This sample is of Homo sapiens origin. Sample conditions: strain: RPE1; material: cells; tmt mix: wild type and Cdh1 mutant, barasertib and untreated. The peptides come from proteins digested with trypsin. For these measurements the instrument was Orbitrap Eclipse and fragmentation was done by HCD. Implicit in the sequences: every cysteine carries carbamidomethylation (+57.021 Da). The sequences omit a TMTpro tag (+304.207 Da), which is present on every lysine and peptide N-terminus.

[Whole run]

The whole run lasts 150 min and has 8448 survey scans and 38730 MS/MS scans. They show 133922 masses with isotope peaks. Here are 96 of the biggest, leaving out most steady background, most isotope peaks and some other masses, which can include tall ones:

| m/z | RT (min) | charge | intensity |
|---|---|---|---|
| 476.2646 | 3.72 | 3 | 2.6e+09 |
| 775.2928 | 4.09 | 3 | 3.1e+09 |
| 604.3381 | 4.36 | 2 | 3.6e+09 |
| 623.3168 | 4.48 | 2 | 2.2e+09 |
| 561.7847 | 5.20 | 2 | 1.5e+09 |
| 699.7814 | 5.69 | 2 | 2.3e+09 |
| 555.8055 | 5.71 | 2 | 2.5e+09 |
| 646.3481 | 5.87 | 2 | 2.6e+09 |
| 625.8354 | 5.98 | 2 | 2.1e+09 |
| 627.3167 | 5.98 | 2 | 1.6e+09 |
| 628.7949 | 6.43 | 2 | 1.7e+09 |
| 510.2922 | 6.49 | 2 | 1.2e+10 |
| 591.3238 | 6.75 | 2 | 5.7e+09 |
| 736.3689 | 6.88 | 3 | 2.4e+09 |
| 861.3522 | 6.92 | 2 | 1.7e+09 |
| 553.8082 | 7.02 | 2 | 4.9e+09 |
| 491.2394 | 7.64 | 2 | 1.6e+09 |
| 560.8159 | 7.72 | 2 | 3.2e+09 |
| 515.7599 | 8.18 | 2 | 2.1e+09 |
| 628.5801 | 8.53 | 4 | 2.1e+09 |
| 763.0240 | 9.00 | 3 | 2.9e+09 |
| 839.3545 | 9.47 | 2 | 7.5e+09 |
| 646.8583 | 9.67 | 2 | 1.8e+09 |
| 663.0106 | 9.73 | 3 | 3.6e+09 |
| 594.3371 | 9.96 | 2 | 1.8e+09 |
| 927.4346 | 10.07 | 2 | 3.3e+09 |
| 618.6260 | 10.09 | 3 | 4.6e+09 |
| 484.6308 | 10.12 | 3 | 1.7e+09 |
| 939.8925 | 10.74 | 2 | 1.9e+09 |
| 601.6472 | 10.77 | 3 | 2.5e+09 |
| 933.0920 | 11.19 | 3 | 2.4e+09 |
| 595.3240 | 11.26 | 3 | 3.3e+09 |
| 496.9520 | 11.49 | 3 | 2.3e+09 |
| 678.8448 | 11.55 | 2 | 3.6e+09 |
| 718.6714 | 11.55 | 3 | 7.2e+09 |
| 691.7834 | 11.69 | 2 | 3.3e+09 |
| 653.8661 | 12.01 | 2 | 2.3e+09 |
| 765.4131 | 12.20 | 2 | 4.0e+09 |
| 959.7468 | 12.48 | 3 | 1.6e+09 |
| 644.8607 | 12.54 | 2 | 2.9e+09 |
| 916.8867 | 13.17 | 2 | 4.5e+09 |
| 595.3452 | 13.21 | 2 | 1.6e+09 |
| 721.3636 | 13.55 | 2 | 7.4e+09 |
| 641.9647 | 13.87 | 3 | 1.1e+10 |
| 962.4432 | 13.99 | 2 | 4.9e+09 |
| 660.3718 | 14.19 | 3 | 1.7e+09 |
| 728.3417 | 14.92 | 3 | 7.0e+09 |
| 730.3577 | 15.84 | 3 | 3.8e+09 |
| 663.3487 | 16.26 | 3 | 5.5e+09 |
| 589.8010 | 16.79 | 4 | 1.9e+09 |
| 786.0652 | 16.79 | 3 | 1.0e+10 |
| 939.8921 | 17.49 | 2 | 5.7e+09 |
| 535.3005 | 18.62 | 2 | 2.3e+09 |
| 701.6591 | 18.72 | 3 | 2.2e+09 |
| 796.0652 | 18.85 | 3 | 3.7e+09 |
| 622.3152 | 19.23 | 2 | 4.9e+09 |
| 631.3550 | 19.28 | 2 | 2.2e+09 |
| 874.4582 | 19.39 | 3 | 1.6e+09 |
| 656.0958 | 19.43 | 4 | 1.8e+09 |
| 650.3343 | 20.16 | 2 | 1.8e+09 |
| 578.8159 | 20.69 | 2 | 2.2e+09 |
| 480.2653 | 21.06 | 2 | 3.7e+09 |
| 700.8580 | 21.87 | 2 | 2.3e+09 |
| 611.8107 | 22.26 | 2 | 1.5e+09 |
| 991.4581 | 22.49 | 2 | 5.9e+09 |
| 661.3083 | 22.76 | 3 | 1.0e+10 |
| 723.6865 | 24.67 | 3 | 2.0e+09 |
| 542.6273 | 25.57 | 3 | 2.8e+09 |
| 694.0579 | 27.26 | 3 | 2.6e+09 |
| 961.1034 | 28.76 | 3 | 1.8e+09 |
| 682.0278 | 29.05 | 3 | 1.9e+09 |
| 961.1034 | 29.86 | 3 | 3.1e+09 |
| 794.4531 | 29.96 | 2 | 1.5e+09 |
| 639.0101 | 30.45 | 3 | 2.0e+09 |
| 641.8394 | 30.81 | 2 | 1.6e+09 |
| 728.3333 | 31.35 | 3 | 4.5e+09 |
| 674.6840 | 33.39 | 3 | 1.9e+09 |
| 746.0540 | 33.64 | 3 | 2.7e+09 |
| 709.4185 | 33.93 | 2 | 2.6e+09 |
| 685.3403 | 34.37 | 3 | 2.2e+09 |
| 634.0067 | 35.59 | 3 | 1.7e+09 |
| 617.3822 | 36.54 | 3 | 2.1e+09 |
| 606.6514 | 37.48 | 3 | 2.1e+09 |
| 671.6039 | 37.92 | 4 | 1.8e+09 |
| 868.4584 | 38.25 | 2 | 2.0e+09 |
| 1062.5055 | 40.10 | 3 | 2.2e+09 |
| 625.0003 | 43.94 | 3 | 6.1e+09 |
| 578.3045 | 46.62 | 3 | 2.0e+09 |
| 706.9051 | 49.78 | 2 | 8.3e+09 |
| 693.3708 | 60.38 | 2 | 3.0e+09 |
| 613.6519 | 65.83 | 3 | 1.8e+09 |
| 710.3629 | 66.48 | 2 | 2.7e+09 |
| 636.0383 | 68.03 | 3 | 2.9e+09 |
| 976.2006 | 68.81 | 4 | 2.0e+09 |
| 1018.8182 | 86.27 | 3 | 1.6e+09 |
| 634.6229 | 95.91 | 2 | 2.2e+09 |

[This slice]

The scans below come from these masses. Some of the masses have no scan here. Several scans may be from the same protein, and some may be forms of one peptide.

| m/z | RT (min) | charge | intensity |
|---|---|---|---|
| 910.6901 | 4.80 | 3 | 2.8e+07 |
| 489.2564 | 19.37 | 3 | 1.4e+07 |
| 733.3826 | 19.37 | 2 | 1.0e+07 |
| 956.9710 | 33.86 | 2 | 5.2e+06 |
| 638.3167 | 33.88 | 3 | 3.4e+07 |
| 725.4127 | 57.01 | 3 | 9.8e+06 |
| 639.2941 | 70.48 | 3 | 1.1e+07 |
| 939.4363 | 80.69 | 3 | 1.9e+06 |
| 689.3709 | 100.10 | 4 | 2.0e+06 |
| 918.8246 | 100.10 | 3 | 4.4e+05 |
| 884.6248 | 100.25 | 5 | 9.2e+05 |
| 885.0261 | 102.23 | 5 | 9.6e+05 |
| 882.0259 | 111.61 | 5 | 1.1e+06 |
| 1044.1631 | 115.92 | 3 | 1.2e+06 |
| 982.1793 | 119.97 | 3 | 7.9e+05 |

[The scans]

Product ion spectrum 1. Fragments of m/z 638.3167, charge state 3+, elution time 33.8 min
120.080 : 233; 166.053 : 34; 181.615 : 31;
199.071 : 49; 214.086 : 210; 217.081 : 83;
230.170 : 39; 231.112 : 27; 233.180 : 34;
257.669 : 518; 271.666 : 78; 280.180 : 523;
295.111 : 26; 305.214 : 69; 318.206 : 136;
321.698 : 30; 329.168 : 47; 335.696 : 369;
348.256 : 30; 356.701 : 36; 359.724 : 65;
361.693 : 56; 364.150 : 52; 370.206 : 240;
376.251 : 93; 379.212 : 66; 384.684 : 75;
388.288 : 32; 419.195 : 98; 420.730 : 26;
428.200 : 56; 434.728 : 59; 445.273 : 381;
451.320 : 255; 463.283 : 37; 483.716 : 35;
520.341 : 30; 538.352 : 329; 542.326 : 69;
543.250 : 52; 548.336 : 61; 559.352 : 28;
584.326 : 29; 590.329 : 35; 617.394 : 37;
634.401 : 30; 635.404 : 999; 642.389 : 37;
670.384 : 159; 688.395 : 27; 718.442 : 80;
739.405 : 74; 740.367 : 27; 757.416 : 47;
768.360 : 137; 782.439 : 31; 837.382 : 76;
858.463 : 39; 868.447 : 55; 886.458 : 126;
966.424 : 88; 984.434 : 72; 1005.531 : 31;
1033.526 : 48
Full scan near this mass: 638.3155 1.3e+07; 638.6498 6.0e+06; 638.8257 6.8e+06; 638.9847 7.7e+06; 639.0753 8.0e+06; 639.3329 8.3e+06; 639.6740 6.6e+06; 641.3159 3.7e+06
Peptide: AS[+79.9663]PQSEFM[+15.9949]PSK
Reliability: 0.99
Peak assignments: 120.080 (immonium F); 199.071 (int. SE-18); 217.081 (int. SE); 295.111 (int. FM[+15.9949]); 305.214 (cleaved tag); 318.206 (y3^2); 348.256 (a1); 364.150 (int. SEF); 376.251 (b1); 445.273 (b2-98); 451.320 (y1); 520.341 (y2-18); 538.352 (y2); 542.326 (b3-98); 543.250 (b2); 617.394 (y3-18); 635.404 (y3); 670.384 (b4-98); 718.442 (y4-64); 740.367 (a4); 757.416 (b5-98); 768.360 (b4); 782.439 (y4); 837.382 (b5-18); 886.458 (b6-98); 966.424 (b6-18); 984.434 (b6); 1033.526 (b7-98)

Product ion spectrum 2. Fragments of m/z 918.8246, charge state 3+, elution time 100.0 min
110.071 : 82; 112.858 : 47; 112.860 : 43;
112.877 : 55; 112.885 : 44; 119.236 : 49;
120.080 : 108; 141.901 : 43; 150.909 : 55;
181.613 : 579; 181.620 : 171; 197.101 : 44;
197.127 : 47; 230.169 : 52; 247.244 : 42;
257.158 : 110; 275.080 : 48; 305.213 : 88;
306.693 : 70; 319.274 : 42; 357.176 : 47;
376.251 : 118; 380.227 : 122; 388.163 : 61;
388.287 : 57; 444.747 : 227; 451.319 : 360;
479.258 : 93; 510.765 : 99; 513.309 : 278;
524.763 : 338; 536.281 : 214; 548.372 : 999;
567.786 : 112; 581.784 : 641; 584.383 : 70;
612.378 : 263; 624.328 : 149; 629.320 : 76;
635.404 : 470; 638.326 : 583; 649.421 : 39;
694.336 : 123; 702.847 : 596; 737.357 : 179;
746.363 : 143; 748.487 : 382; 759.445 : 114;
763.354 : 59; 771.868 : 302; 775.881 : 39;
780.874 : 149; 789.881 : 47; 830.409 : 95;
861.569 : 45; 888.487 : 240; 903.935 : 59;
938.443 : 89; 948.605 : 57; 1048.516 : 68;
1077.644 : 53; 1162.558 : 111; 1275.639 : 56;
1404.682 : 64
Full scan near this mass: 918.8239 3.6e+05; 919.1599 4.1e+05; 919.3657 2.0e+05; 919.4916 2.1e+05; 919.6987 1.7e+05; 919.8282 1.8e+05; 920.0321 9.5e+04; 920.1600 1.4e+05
Peptide: AHVFECNLESSVESIISPK
Reliability: 0.99
Peak assignments: 110.071 (immonium H); 120.080 (immonium F); 257.158 (b2^2); 275.080 (int. CN); 305.213 (cleaved tag); 306.693 (b3^2); 357.176 (int. NLE); 376.251 (b1); 380.227 (b4^2); 388.163 (int. CNL); 444.747 (b5^2); 451.319 (y1); 513.309 (b2); 524.763 (b6^2); 548.372 (y2); 581.784 (b7^2); 584.383 (a3); 612.378 (b3); 629.320 (b8-18^2); 635.404 (y3); 638.326 (b8^2); 694.336 (b9-17^2); 702.847 (b9^2); 737.357 (b10-18^2); 746.363 (b10^2); 748.487 (y4); 759.445 (b4); 780.874 (b11-18^2); 789.881 (b11^2); 830.409 (b12-18^2); 861.569 (y5); 888.487 (b5); 903.935 (b13^2); 938.443 (b14-18^2); 948.605 (y6); 1048.516 (b6); 1077.644 (y7); 1162.558 (b7); 1275.639 (b8); 1404.682 (b9)

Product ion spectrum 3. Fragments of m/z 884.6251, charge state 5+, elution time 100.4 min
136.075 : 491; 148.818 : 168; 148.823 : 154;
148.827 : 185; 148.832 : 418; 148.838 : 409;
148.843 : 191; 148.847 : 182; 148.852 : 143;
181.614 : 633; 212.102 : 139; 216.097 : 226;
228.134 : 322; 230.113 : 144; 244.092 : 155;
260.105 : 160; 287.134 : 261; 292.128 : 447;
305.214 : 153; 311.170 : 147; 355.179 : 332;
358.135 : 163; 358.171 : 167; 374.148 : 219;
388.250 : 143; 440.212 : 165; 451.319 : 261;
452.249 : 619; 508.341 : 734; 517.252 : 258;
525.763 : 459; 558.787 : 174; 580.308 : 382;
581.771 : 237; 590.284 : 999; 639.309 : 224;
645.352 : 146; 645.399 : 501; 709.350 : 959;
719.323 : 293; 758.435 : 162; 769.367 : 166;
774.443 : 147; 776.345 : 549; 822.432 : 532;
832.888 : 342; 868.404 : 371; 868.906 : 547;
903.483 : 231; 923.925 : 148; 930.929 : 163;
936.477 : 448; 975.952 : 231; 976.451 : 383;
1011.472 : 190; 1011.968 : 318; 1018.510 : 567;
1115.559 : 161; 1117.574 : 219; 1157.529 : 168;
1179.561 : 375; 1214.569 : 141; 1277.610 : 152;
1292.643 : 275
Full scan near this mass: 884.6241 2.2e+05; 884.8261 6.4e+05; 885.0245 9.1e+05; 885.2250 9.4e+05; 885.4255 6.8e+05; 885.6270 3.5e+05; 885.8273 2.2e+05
Peptide: M[+15.9949]QELNNEINMQQTVIYQASQALNCCVDEEHGK
Reliability: 0.99
Peak assignments: 136.075 (immonium Y); 212.102 (int. QT-18); 216.097 (int. SQ); 228.134 (int. LN); 230.113 (int. QT); 244.092 (int. NE); 260.105 (int. MQ); 287.134 (int. QAS); 292.128 (int. YQ); 305.214 (cleaved tag); 358.135 (int. NNE); 358.171 (int. QQT); 374.148 (int. NMQ); 451.319 (y1); 452.249 (b1); 508.341 (y2); 580.308 (b2); 639.309 (y8^2); 645.352 (b3-64); 645.399 (y3); 709.350 (b3); 719.323 (y9^2); 758.435 (b4-64); 774.443 (y4); 776.345 (y10^2); 822.432 (b4); 832.888 (y11^2); 868.404 (y12^2); 868.906 (y12^2 isotope); 903.483 (y5); 923.925 (y13-17^2); 936.477 (b5); 975.952 (y14^2); 976.451 (y14^2 isotope); 1011.472 (y15^2); 1011.968 (y15^2 isotope); 1018.510 (y6); 1115.559 (b7-64); 1117.574 (y7); 1179.561 (b7); 1277.610 (y8); 1292.643 (b8)

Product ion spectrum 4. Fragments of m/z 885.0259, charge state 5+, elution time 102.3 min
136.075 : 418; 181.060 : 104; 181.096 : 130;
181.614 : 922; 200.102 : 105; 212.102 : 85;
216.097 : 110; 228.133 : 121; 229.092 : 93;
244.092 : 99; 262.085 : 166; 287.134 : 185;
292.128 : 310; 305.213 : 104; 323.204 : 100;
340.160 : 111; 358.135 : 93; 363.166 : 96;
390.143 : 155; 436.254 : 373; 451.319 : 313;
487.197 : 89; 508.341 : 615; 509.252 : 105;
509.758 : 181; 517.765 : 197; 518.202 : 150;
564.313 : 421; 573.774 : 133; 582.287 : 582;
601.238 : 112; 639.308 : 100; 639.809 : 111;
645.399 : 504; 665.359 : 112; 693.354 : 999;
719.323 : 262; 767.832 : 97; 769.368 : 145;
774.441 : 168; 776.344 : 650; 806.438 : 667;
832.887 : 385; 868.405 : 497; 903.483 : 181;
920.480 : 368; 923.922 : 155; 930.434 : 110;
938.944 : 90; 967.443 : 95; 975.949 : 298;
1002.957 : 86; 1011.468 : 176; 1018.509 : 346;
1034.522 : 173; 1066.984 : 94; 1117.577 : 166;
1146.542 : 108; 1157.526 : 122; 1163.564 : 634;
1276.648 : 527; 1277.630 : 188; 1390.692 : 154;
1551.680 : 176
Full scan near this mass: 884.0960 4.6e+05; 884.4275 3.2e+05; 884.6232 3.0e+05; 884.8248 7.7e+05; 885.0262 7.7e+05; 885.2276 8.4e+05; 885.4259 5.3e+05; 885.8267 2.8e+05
Peptide: MQELNNEINM[+15.9949]QQTVIYQASQALNCCVDEEHGK with an M+2 precursor
Reliability: 0.98
Peak assignments: 136.075 (immonium Y); 200.102 (int. QA); 216.097 (int. SQ); 228.133 (int. LN); 229.092 (int. NN); 244.092 (int. NE); 262.085 (int. NM[+15.9949]); 287.134 (int. QAS); 292.128 (int. YQ); 305.213 (cleaved tag); 323.204 (y3^2); 358.135 (int. NNE); 363.166 (int. YQA); 390.143 (int. NM[+15.9949]Q); 436.254 (b1); 451.319 (y1); 508.341 (y2); 509.758 (y6^2); 518.202 (int. NM[+15.9949]QQ); 564.313 (b2); 639.308 (y8^2); 639.809 (y8^2 isotope); 645.399 (y3); 665.359 (a3); 693.354 (b3); 719.323 (y9^2); 767.832 (y10-17^2); 774.441 (y4); 776.344 (y10^2); 806.438 (b4); 832.887 (y11^2); 868.405 (y12^2); 903.483 (y5); 920.480 (b5); 923.922 (y13-17^2); 967.443 (y14-17^2); 975.949 (y14^2); 1002.957 (y15-17^2); 1011.468 (y15^2); 1018.509 (y6); 1034.522 (b6); 1066.984 (y16-17^2); 1117.577 (y7); 1146.542 (b7-17); 1163.564 (b7); 1276.648 (b8); 1390.692 (b9); 1551.680 (y10)

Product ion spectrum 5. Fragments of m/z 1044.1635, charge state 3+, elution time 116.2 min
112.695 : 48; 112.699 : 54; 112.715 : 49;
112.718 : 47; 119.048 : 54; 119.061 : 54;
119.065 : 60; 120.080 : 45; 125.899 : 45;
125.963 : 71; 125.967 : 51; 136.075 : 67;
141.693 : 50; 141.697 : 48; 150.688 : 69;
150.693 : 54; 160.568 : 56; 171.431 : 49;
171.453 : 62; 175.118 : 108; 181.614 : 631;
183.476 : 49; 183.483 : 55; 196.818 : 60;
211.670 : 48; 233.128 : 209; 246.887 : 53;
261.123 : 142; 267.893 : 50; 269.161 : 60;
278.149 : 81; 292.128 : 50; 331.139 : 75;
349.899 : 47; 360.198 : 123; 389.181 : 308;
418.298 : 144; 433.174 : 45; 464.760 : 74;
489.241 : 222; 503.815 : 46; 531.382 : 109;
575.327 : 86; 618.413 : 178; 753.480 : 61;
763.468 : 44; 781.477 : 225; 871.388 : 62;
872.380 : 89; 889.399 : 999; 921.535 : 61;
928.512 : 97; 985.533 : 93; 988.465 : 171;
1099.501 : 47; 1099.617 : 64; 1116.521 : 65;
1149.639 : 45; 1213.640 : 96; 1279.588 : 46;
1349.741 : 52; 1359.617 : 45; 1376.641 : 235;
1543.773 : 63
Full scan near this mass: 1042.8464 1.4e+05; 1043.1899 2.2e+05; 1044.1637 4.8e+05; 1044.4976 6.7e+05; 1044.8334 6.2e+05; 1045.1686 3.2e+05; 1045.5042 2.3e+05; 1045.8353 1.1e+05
Peptide: LLSYM[+15.9949]GLDFNS[+79.9663]LPYQVPTSDEGGAR
Reliability: 0.99
Peak assignments: 120.080 (immonium F); 136.075 (immonium Y); 175.118 (y1); 233.128 (int. PY-28); 261.123 (int. PY); 292.128 (int. YQ); 360.198 (y4); 389.181 (int. PYQ); 418.298 (b1); 433.174 (int. M[+15.9949]GLD); 489.241 (y5); 531.382 (b2); 618.413 (b3); 753.480 (a4); 763.468 (b4-18); 781.477 (b4); 871.388 (y9-18); 872.380 (y9-17); 889.399 (y9); 921.535 (b6-64); 928.512 (b5); 985.533 (b6); 988.465 (y10); 1099.501 (y11-17); 1116.521 (y11); 1149.639 (b8-64); 1213.640 (b8); 1279.588 (y12); 1359.617 (y13-17); 1376.641 (y13); 1543.773 (b11-98)

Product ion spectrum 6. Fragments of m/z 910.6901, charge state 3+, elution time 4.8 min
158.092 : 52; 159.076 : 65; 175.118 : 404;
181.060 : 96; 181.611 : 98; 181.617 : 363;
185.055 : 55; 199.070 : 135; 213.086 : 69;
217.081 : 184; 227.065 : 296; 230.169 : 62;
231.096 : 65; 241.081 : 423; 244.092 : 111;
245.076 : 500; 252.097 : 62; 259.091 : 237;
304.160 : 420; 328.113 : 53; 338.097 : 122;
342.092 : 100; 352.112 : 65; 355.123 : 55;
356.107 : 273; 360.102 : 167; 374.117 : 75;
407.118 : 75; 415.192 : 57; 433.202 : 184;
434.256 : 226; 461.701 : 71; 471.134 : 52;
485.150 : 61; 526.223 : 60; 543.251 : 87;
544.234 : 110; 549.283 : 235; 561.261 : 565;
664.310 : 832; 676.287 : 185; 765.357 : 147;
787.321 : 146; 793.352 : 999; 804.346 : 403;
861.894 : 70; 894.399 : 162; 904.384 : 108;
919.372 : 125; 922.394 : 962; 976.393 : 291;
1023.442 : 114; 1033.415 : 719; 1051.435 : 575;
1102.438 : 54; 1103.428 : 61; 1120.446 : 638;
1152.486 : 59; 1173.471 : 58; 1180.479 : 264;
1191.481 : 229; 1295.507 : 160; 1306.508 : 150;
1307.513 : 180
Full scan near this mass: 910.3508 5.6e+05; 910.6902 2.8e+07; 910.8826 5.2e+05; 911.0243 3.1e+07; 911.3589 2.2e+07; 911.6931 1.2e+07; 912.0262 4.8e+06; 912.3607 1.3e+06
Peptide: EDDEEEEDEDASGGDQDQEER
Reliability: 0.99
Peak assignments: 158.092 (y1-17); 159.076 (int. AS); 175.118 (y1); 217.081 (int. DE-28); 227.065 (int. DE-18); 231.096 (int. EE-28); 241.081 (int. EE-18); 244.092 (int. DQ); 245.076 (int. DE); 259.091 (int. EE); 304.160 (y2); 342.092 (int. DDE-18); 356.107 (int. DEE-18); 360.102 (int. DDE); 374.117 (int. DEE); 415.192 (y3-18); 433.202 (y3); 434.256 (b1); 543.251 (y4-18); 544.234 (y4-17); 549.283 (b2); 561.261 (y4); 664.310 (b3); 676.287 (y5); 765.357 (a4); 787.321 (y6-17); 793.352 (b4); 804.346 (y6); 894.399 (a5); 904.384 (b5-18); 919.372 (y7); 922.394 (b5); 976.393 (y8); 1023.442 (a6); 1033.415 (y9); 1051.435 (b6); 1102.438 (y10-18); 1103.428 (y10-17); 1120.446 (y10); 1152.486 (a7); 1173.471 (y11-18); 1180.479 (b7); 1191.481 (y11); 1295.507 (b8); 1306.508 (y12); 1307.513 (y12 isotope)

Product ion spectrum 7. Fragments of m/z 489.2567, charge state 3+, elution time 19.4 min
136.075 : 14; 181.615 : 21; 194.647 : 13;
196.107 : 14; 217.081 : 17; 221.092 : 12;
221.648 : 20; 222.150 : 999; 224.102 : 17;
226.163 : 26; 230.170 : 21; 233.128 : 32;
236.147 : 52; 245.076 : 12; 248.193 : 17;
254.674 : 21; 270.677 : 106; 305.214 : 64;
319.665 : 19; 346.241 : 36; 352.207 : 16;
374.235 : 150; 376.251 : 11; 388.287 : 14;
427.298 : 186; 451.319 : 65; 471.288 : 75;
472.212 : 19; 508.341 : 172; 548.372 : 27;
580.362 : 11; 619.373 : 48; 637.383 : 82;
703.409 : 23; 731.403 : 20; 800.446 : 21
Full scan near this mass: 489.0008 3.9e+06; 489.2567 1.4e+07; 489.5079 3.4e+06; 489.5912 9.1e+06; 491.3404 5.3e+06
Peptide: S[+79.9663]PPYEGK
Reliability: 0.99
Peak assignments: 136.075 (immonium Y); 226.163 (y1^2); 254.674 (y2^2); 305.214 (cleaved tag); 451.319 (y1); 471.288 (b2-98); 472.212 (b1); 508.341 (y2); 619.373 (y3-18); 637.383 (y3); 731.403 (b4-98); 800.446 (y4)

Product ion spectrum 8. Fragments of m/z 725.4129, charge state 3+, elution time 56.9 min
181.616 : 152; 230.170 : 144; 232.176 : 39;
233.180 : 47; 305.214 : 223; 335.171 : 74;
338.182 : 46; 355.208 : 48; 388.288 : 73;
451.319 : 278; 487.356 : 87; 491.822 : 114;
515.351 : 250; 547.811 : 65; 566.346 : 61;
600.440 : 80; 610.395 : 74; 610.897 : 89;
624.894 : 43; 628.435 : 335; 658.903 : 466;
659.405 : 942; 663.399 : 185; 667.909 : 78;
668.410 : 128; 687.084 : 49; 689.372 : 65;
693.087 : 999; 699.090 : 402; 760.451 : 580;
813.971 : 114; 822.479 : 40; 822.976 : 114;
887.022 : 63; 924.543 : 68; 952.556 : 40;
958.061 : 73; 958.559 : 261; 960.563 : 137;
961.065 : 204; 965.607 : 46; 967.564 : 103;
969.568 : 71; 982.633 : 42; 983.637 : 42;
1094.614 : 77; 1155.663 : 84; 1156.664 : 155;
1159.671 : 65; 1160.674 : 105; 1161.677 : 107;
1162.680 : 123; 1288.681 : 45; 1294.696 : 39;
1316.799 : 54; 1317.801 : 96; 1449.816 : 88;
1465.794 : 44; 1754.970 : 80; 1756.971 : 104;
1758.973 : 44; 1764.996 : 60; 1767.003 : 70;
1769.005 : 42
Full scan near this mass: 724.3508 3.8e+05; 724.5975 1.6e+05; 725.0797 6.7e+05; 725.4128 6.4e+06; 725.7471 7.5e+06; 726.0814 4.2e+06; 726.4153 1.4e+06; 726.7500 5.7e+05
Peptide: PLLPTRPPAS[+79.9663]PPDK
Reliability: 0.99
Peak assignments: 305.214 (cleaved tag); 355.208 (int. PTR); 451.319 (y1); 487.356 (a2); 491.822 (b6^2); 515.351 (b2); 547.811 (y8-98^2); 566.346 (y2); 600.440 (a3); 628.435 (b3); 658.903 (b10-98^2); 663.399 (y3); 760.451 (y4); 965.607 (b6-17); 982.633 (b6); 983.637 (b6 isotope); 1094.614 (y8-98); 1316.799 (b10-98)

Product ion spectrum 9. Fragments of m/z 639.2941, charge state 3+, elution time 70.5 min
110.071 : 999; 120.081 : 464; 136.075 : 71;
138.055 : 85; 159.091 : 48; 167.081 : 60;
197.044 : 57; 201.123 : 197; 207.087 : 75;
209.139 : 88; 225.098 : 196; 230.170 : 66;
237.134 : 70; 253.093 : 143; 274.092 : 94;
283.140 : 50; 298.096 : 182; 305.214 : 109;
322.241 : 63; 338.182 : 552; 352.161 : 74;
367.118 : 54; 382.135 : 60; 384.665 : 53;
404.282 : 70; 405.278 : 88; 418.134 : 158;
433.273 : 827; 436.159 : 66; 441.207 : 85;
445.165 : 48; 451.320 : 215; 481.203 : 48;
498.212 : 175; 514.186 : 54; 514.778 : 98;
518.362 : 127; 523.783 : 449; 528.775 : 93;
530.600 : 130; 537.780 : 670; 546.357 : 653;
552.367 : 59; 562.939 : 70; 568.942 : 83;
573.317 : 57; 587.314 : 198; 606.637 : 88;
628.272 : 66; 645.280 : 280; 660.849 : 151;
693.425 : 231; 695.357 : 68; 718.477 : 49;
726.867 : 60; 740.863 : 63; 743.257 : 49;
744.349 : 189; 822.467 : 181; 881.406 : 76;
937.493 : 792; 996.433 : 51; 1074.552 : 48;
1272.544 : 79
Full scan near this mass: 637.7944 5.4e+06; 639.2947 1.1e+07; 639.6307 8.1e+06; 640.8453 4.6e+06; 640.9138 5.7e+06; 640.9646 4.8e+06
Peptide: QIFEDHVFCHS[+79.9663]L
Reliability: 0.99
Peak assignments: 110.071 (immonium H); 120.081 (immonium F); 201.123 (y2-98); 209.139 (int. HV-28); 225.098 (int. DH-28); 237.134 (int. HV); 253.093 (int. DH); 298.096 (int. CH); 305.214 (cleaved tag); 338.182 (y3-98); 352.161 (int. DHV); 382.135 (int. EDH); 405.278 (a1); 433.273 (b1); 436.159 (y3); 441.207 (y7-98^2); 445.165 (int. FCH); 481.203 (int. EDHV); 498.212 (y4-98); 518.362 (a2); 528.775 (b6-18^2); 537.780 (b6^2); 546.357 (b2); 587.314 (b7^2); 606.637 (prec-98^3); 645.280 (y5-98); 660.849 (b8^2); 693.425 (b3); 740.863 (b9^2); 743.257 (y5); 744.349 (y6-98); 822.467 (b4); 881.406 (y7-98); 937.493 (b5); 996.433 (y8-98); 1074.552 (b6); 1272.544 (y10-98)

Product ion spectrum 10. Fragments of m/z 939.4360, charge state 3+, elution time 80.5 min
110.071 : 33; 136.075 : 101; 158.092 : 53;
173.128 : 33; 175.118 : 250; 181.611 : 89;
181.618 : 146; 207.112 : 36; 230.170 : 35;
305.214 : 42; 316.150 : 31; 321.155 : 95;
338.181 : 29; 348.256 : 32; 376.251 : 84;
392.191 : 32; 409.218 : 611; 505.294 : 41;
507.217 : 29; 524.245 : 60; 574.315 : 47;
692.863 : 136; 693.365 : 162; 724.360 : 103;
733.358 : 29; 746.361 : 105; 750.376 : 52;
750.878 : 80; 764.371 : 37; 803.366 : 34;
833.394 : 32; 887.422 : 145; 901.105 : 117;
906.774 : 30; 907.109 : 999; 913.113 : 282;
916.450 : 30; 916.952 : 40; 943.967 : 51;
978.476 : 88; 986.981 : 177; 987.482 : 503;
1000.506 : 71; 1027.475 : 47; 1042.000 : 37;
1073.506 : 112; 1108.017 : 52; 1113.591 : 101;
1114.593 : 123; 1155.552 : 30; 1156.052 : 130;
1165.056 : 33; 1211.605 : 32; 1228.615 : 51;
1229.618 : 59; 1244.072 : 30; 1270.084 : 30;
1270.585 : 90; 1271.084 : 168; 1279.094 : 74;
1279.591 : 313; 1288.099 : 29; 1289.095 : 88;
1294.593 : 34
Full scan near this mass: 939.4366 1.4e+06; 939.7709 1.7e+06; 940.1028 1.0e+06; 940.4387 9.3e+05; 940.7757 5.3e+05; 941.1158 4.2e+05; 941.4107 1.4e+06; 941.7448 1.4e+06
Peptide: AES[+79.9663]GDSLGSEDRDLLYSIDAYR
Reliability: 0.90
Competing matches: AESGDS[+79.9663]LGSEDRDLLYSIDAYR 0.05
Same sequence; the site is what is uncertain.
Peak assignments for the leading candidate: 136.075 (immonium Y); 158.092 (y1-17); 175.118 (y1); 305.214 (cleaved tag); 316.150 (int. DSL); 321.155 (y2-17); 338.181 (y2); 348.256 (a1); 376.251 (b1); 392.191 (y3-17); 409.218 (y3); 505.294 (b2); 507.217 (y4-17); 524.245 (y4); 574.315 (b3-98); 692.863 (y11^2); 693.365 (y11^2 isotope); 724.360 (y6); 746.361 (b5-98); 750.376 (y12^2); 750.878 (y12^2 isotope); 803.366 (b13-98^2); 833.394 (b6-98); 887.422 (y7); 906.774 (prec-98^3); 916.450 (b15-98^2); 916.952 (b15-98^2 isotope); 978.476 (y17-17^2); 986.981 (y17^2); 1000.506 (y8); 1113.591 (y9); 1114.593 (y9 isotope); 1155.552 (b19-98^2); 1228.615 (y10); 1229.618 (y10 isotope)

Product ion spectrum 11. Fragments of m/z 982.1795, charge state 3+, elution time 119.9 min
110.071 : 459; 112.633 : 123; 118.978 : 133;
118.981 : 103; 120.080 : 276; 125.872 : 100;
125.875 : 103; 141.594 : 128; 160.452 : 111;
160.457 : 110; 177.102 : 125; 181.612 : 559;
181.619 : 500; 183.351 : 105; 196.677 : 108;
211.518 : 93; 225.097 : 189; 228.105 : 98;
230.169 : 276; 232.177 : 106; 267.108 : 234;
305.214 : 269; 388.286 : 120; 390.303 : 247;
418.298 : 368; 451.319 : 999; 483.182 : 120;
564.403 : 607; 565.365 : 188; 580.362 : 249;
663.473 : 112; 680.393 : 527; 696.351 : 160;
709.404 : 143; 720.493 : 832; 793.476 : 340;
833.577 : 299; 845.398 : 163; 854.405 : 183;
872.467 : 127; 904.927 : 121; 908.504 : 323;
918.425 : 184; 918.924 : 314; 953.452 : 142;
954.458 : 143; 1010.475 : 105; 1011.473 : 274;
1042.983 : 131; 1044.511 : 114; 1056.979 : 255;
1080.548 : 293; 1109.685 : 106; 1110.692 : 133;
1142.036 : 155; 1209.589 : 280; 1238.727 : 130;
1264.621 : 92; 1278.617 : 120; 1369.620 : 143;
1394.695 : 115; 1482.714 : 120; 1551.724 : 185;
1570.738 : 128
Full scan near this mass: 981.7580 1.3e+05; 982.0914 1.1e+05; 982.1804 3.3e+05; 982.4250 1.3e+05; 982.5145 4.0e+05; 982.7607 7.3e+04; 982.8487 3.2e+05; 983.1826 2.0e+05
Peptide: IFDLDGDECLSHEEFLGVLK
Reliability: 0.99
Peak assignments: 110.071 (immonium H); 120.080 (immonium F); 225.097 (int. SH); 267.108 (int. HE); 305.214 (cleaved tag); 390.303 (a1); 418.298 (b1); 451.319 (y1); 483.182 (int. SHEE); 564.403 (y2); 565.365 (b2); 663.473 (y3); 680.393 (b3); 720.493 (y4); 793.476 (b4); 833.577 (y5); 908.504 (b5); 918.425 (b13^2); 918.924 (b13^2 isotope); 1080.548 (b7); 1109.685 (y7); 1110.692 (y7 isotope); 1209.589 (b8); 1238.727 (y8); 1369.620 (b9); 1482.714 (b10); 1551.724 (b11-18)

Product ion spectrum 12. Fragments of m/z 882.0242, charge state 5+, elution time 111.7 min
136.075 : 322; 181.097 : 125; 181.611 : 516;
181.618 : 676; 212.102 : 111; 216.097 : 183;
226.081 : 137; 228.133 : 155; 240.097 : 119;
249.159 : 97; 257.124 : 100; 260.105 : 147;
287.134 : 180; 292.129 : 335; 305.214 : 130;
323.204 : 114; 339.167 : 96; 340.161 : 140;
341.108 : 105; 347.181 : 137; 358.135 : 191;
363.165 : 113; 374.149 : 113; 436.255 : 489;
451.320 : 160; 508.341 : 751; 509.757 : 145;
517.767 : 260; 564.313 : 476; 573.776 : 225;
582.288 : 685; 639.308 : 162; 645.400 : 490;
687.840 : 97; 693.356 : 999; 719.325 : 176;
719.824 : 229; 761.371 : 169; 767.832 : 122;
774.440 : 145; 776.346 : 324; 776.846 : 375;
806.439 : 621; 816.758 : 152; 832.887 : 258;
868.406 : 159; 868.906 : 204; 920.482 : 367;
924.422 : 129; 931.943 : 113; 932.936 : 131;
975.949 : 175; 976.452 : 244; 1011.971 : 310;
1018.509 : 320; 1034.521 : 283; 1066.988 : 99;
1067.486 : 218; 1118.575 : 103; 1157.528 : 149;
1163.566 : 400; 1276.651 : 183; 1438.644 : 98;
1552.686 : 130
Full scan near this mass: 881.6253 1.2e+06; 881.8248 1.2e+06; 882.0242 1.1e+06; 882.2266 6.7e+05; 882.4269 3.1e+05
Peptide: MQELNNEINMQQTVIYQASQ[+0.9840]ALNCCVDEEHGK with an M+2 precursor
Reliability: 0.55
Competing matches: MQELNNEINMQQTVIYQ[+0.9840]ASQALNCCVDEEHGK with an M+2 precursor 0.15; MQELNNEINMQQTVIYQASQALN[+0.9840]CCVDEEHGK with an M+2 precursor 0.05; anything else 0.25
Peak assignments for the leading candidate: 136.075 (immonium Y); 228.133 (int. LN); 257.124 (int. QQ); 260.105 (int. MQ); 287.134 (int. QAS); 292.129 (int. YQ); 305.214 (cleaved tag); 323.204 (y3^2); 358.135 (int. NNE); 363.165 (int. YQA); 374.149 (int. NMQ); 436.255 (b1); 451.320 (y1); 508.341 (y2); 509.757 (y6^2); 564.313 (b2); 639.308 (y8^2); 645.400 (y3); 693.356 (b3); 719.325 (y9^2); 719.824 (y9^2 isotope); 767.832 (y10-17^2); 774.440 (y4); 776.346 (y10^2); 776.846 (y10^2 isotope); 806.439 (b4); 832.887 (y11^2); 868.406 (y12^2); 868.906 (y12^2 isotope); 920.482 (b5); 924.422 (y13-17^2); 932.936 (y13^2); 976.452 (y14^2); 1011.971 (y15^2); 1018.509 (y6); 1034.521 (b6); 1066.988 (y16-18^2); 1067.486 (y16-17^2); 1157.528 (y17^2); 1163.566 (b7); 1276.651 (b8)

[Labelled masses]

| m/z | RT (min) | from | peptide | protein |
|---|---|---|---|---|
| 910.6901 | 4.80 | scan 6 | EDDEEEEDEDASGGDQDQEER | RAD21 |
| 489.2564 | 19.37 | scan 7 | S[+79.9663]PPYEGK | AHDC1 |
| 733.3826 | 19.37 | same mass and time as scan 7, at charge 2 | S[+79.9663]PPYEGK | AHDC1 |
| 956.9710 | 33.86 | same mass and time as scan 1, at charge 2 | AS[+79.9663]PQSEFM[+15.9949]PSK | ANLN |
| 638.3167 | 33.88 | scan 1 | AS[+79.9663]PQSEFM[+15.9949]PSK | ANLN |
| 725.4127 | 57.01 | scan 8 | PLLPTRPPAS[+79.9663]PPDK | AHDC1 |
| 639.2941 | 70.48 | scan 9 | QIFEDHVFCHS[+79.9663]L | CALCOCO2 |
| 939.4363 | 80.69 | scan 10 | AES[+79.9663]GDSLGSEDRDLLYSIDAYR (site uncertain) | ANLN |
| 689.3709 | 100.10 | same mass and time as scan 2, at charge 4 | AHVFECNLESSVESIISPK | RAD21 |
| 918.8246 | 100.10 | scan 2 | AHVFECNLESSVESIISPK | RAD21 |
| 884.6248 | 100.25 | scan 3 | M[+15.9949]QELNNEINMQQTVIYQASQALNCCVDEEHGK | ANLN |
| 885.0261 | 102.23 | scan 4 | MQELNNEINM[+15.9949]QQTVIYQASQALNCCVDEEHGK with an M+2 precursor | ANLN |
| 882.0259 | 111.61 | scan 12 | MQELNNEINMQQTVIYQASQ[+0.9840]ALNCCVDEEHGK with an M+2 precursor (uncertain) | ANLN, if the peptide is right |
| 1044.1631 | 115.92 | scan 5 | LLSYM[+15.9949]GLDFNS[+79.9663]LPYQVPTSDEGGAR | CALCOCO2 |
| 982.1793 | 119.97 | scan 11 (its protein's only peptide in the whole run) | IFDLDGDECLSHEEFLGVLK | MICU2 (rests on one peptide) |

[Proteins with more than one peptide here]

- Scans 1, 3, 4 and 10: 3 peptides of Anillin (ANLN, Q9NQW6). These scans cover residues 656-677, 720-751 and 791-801 of its 1124 residues. Scan 12 may belong here too.
- Scans 2 and 6: 2 peptides of Double-strand-break repair protein rad21 homolog (RAD21, O60216). These scans cover residues 30-48 and 534-554 of its 631 residues.
- Scans 5 and 9: 2 peptides of Calcium-binding and coiled-coil domain-containing protein 2 (CALCOCO2, Q13137). These scans cover residues 345-369 and 435-446 of its 446 residues.
- Scans 7 and 8: 2 peptides of Transcription factor Gibbin (AHDC1, Q5TGY3). These scans cover residues 37-50 and 1476-1482 of its 1603 residues.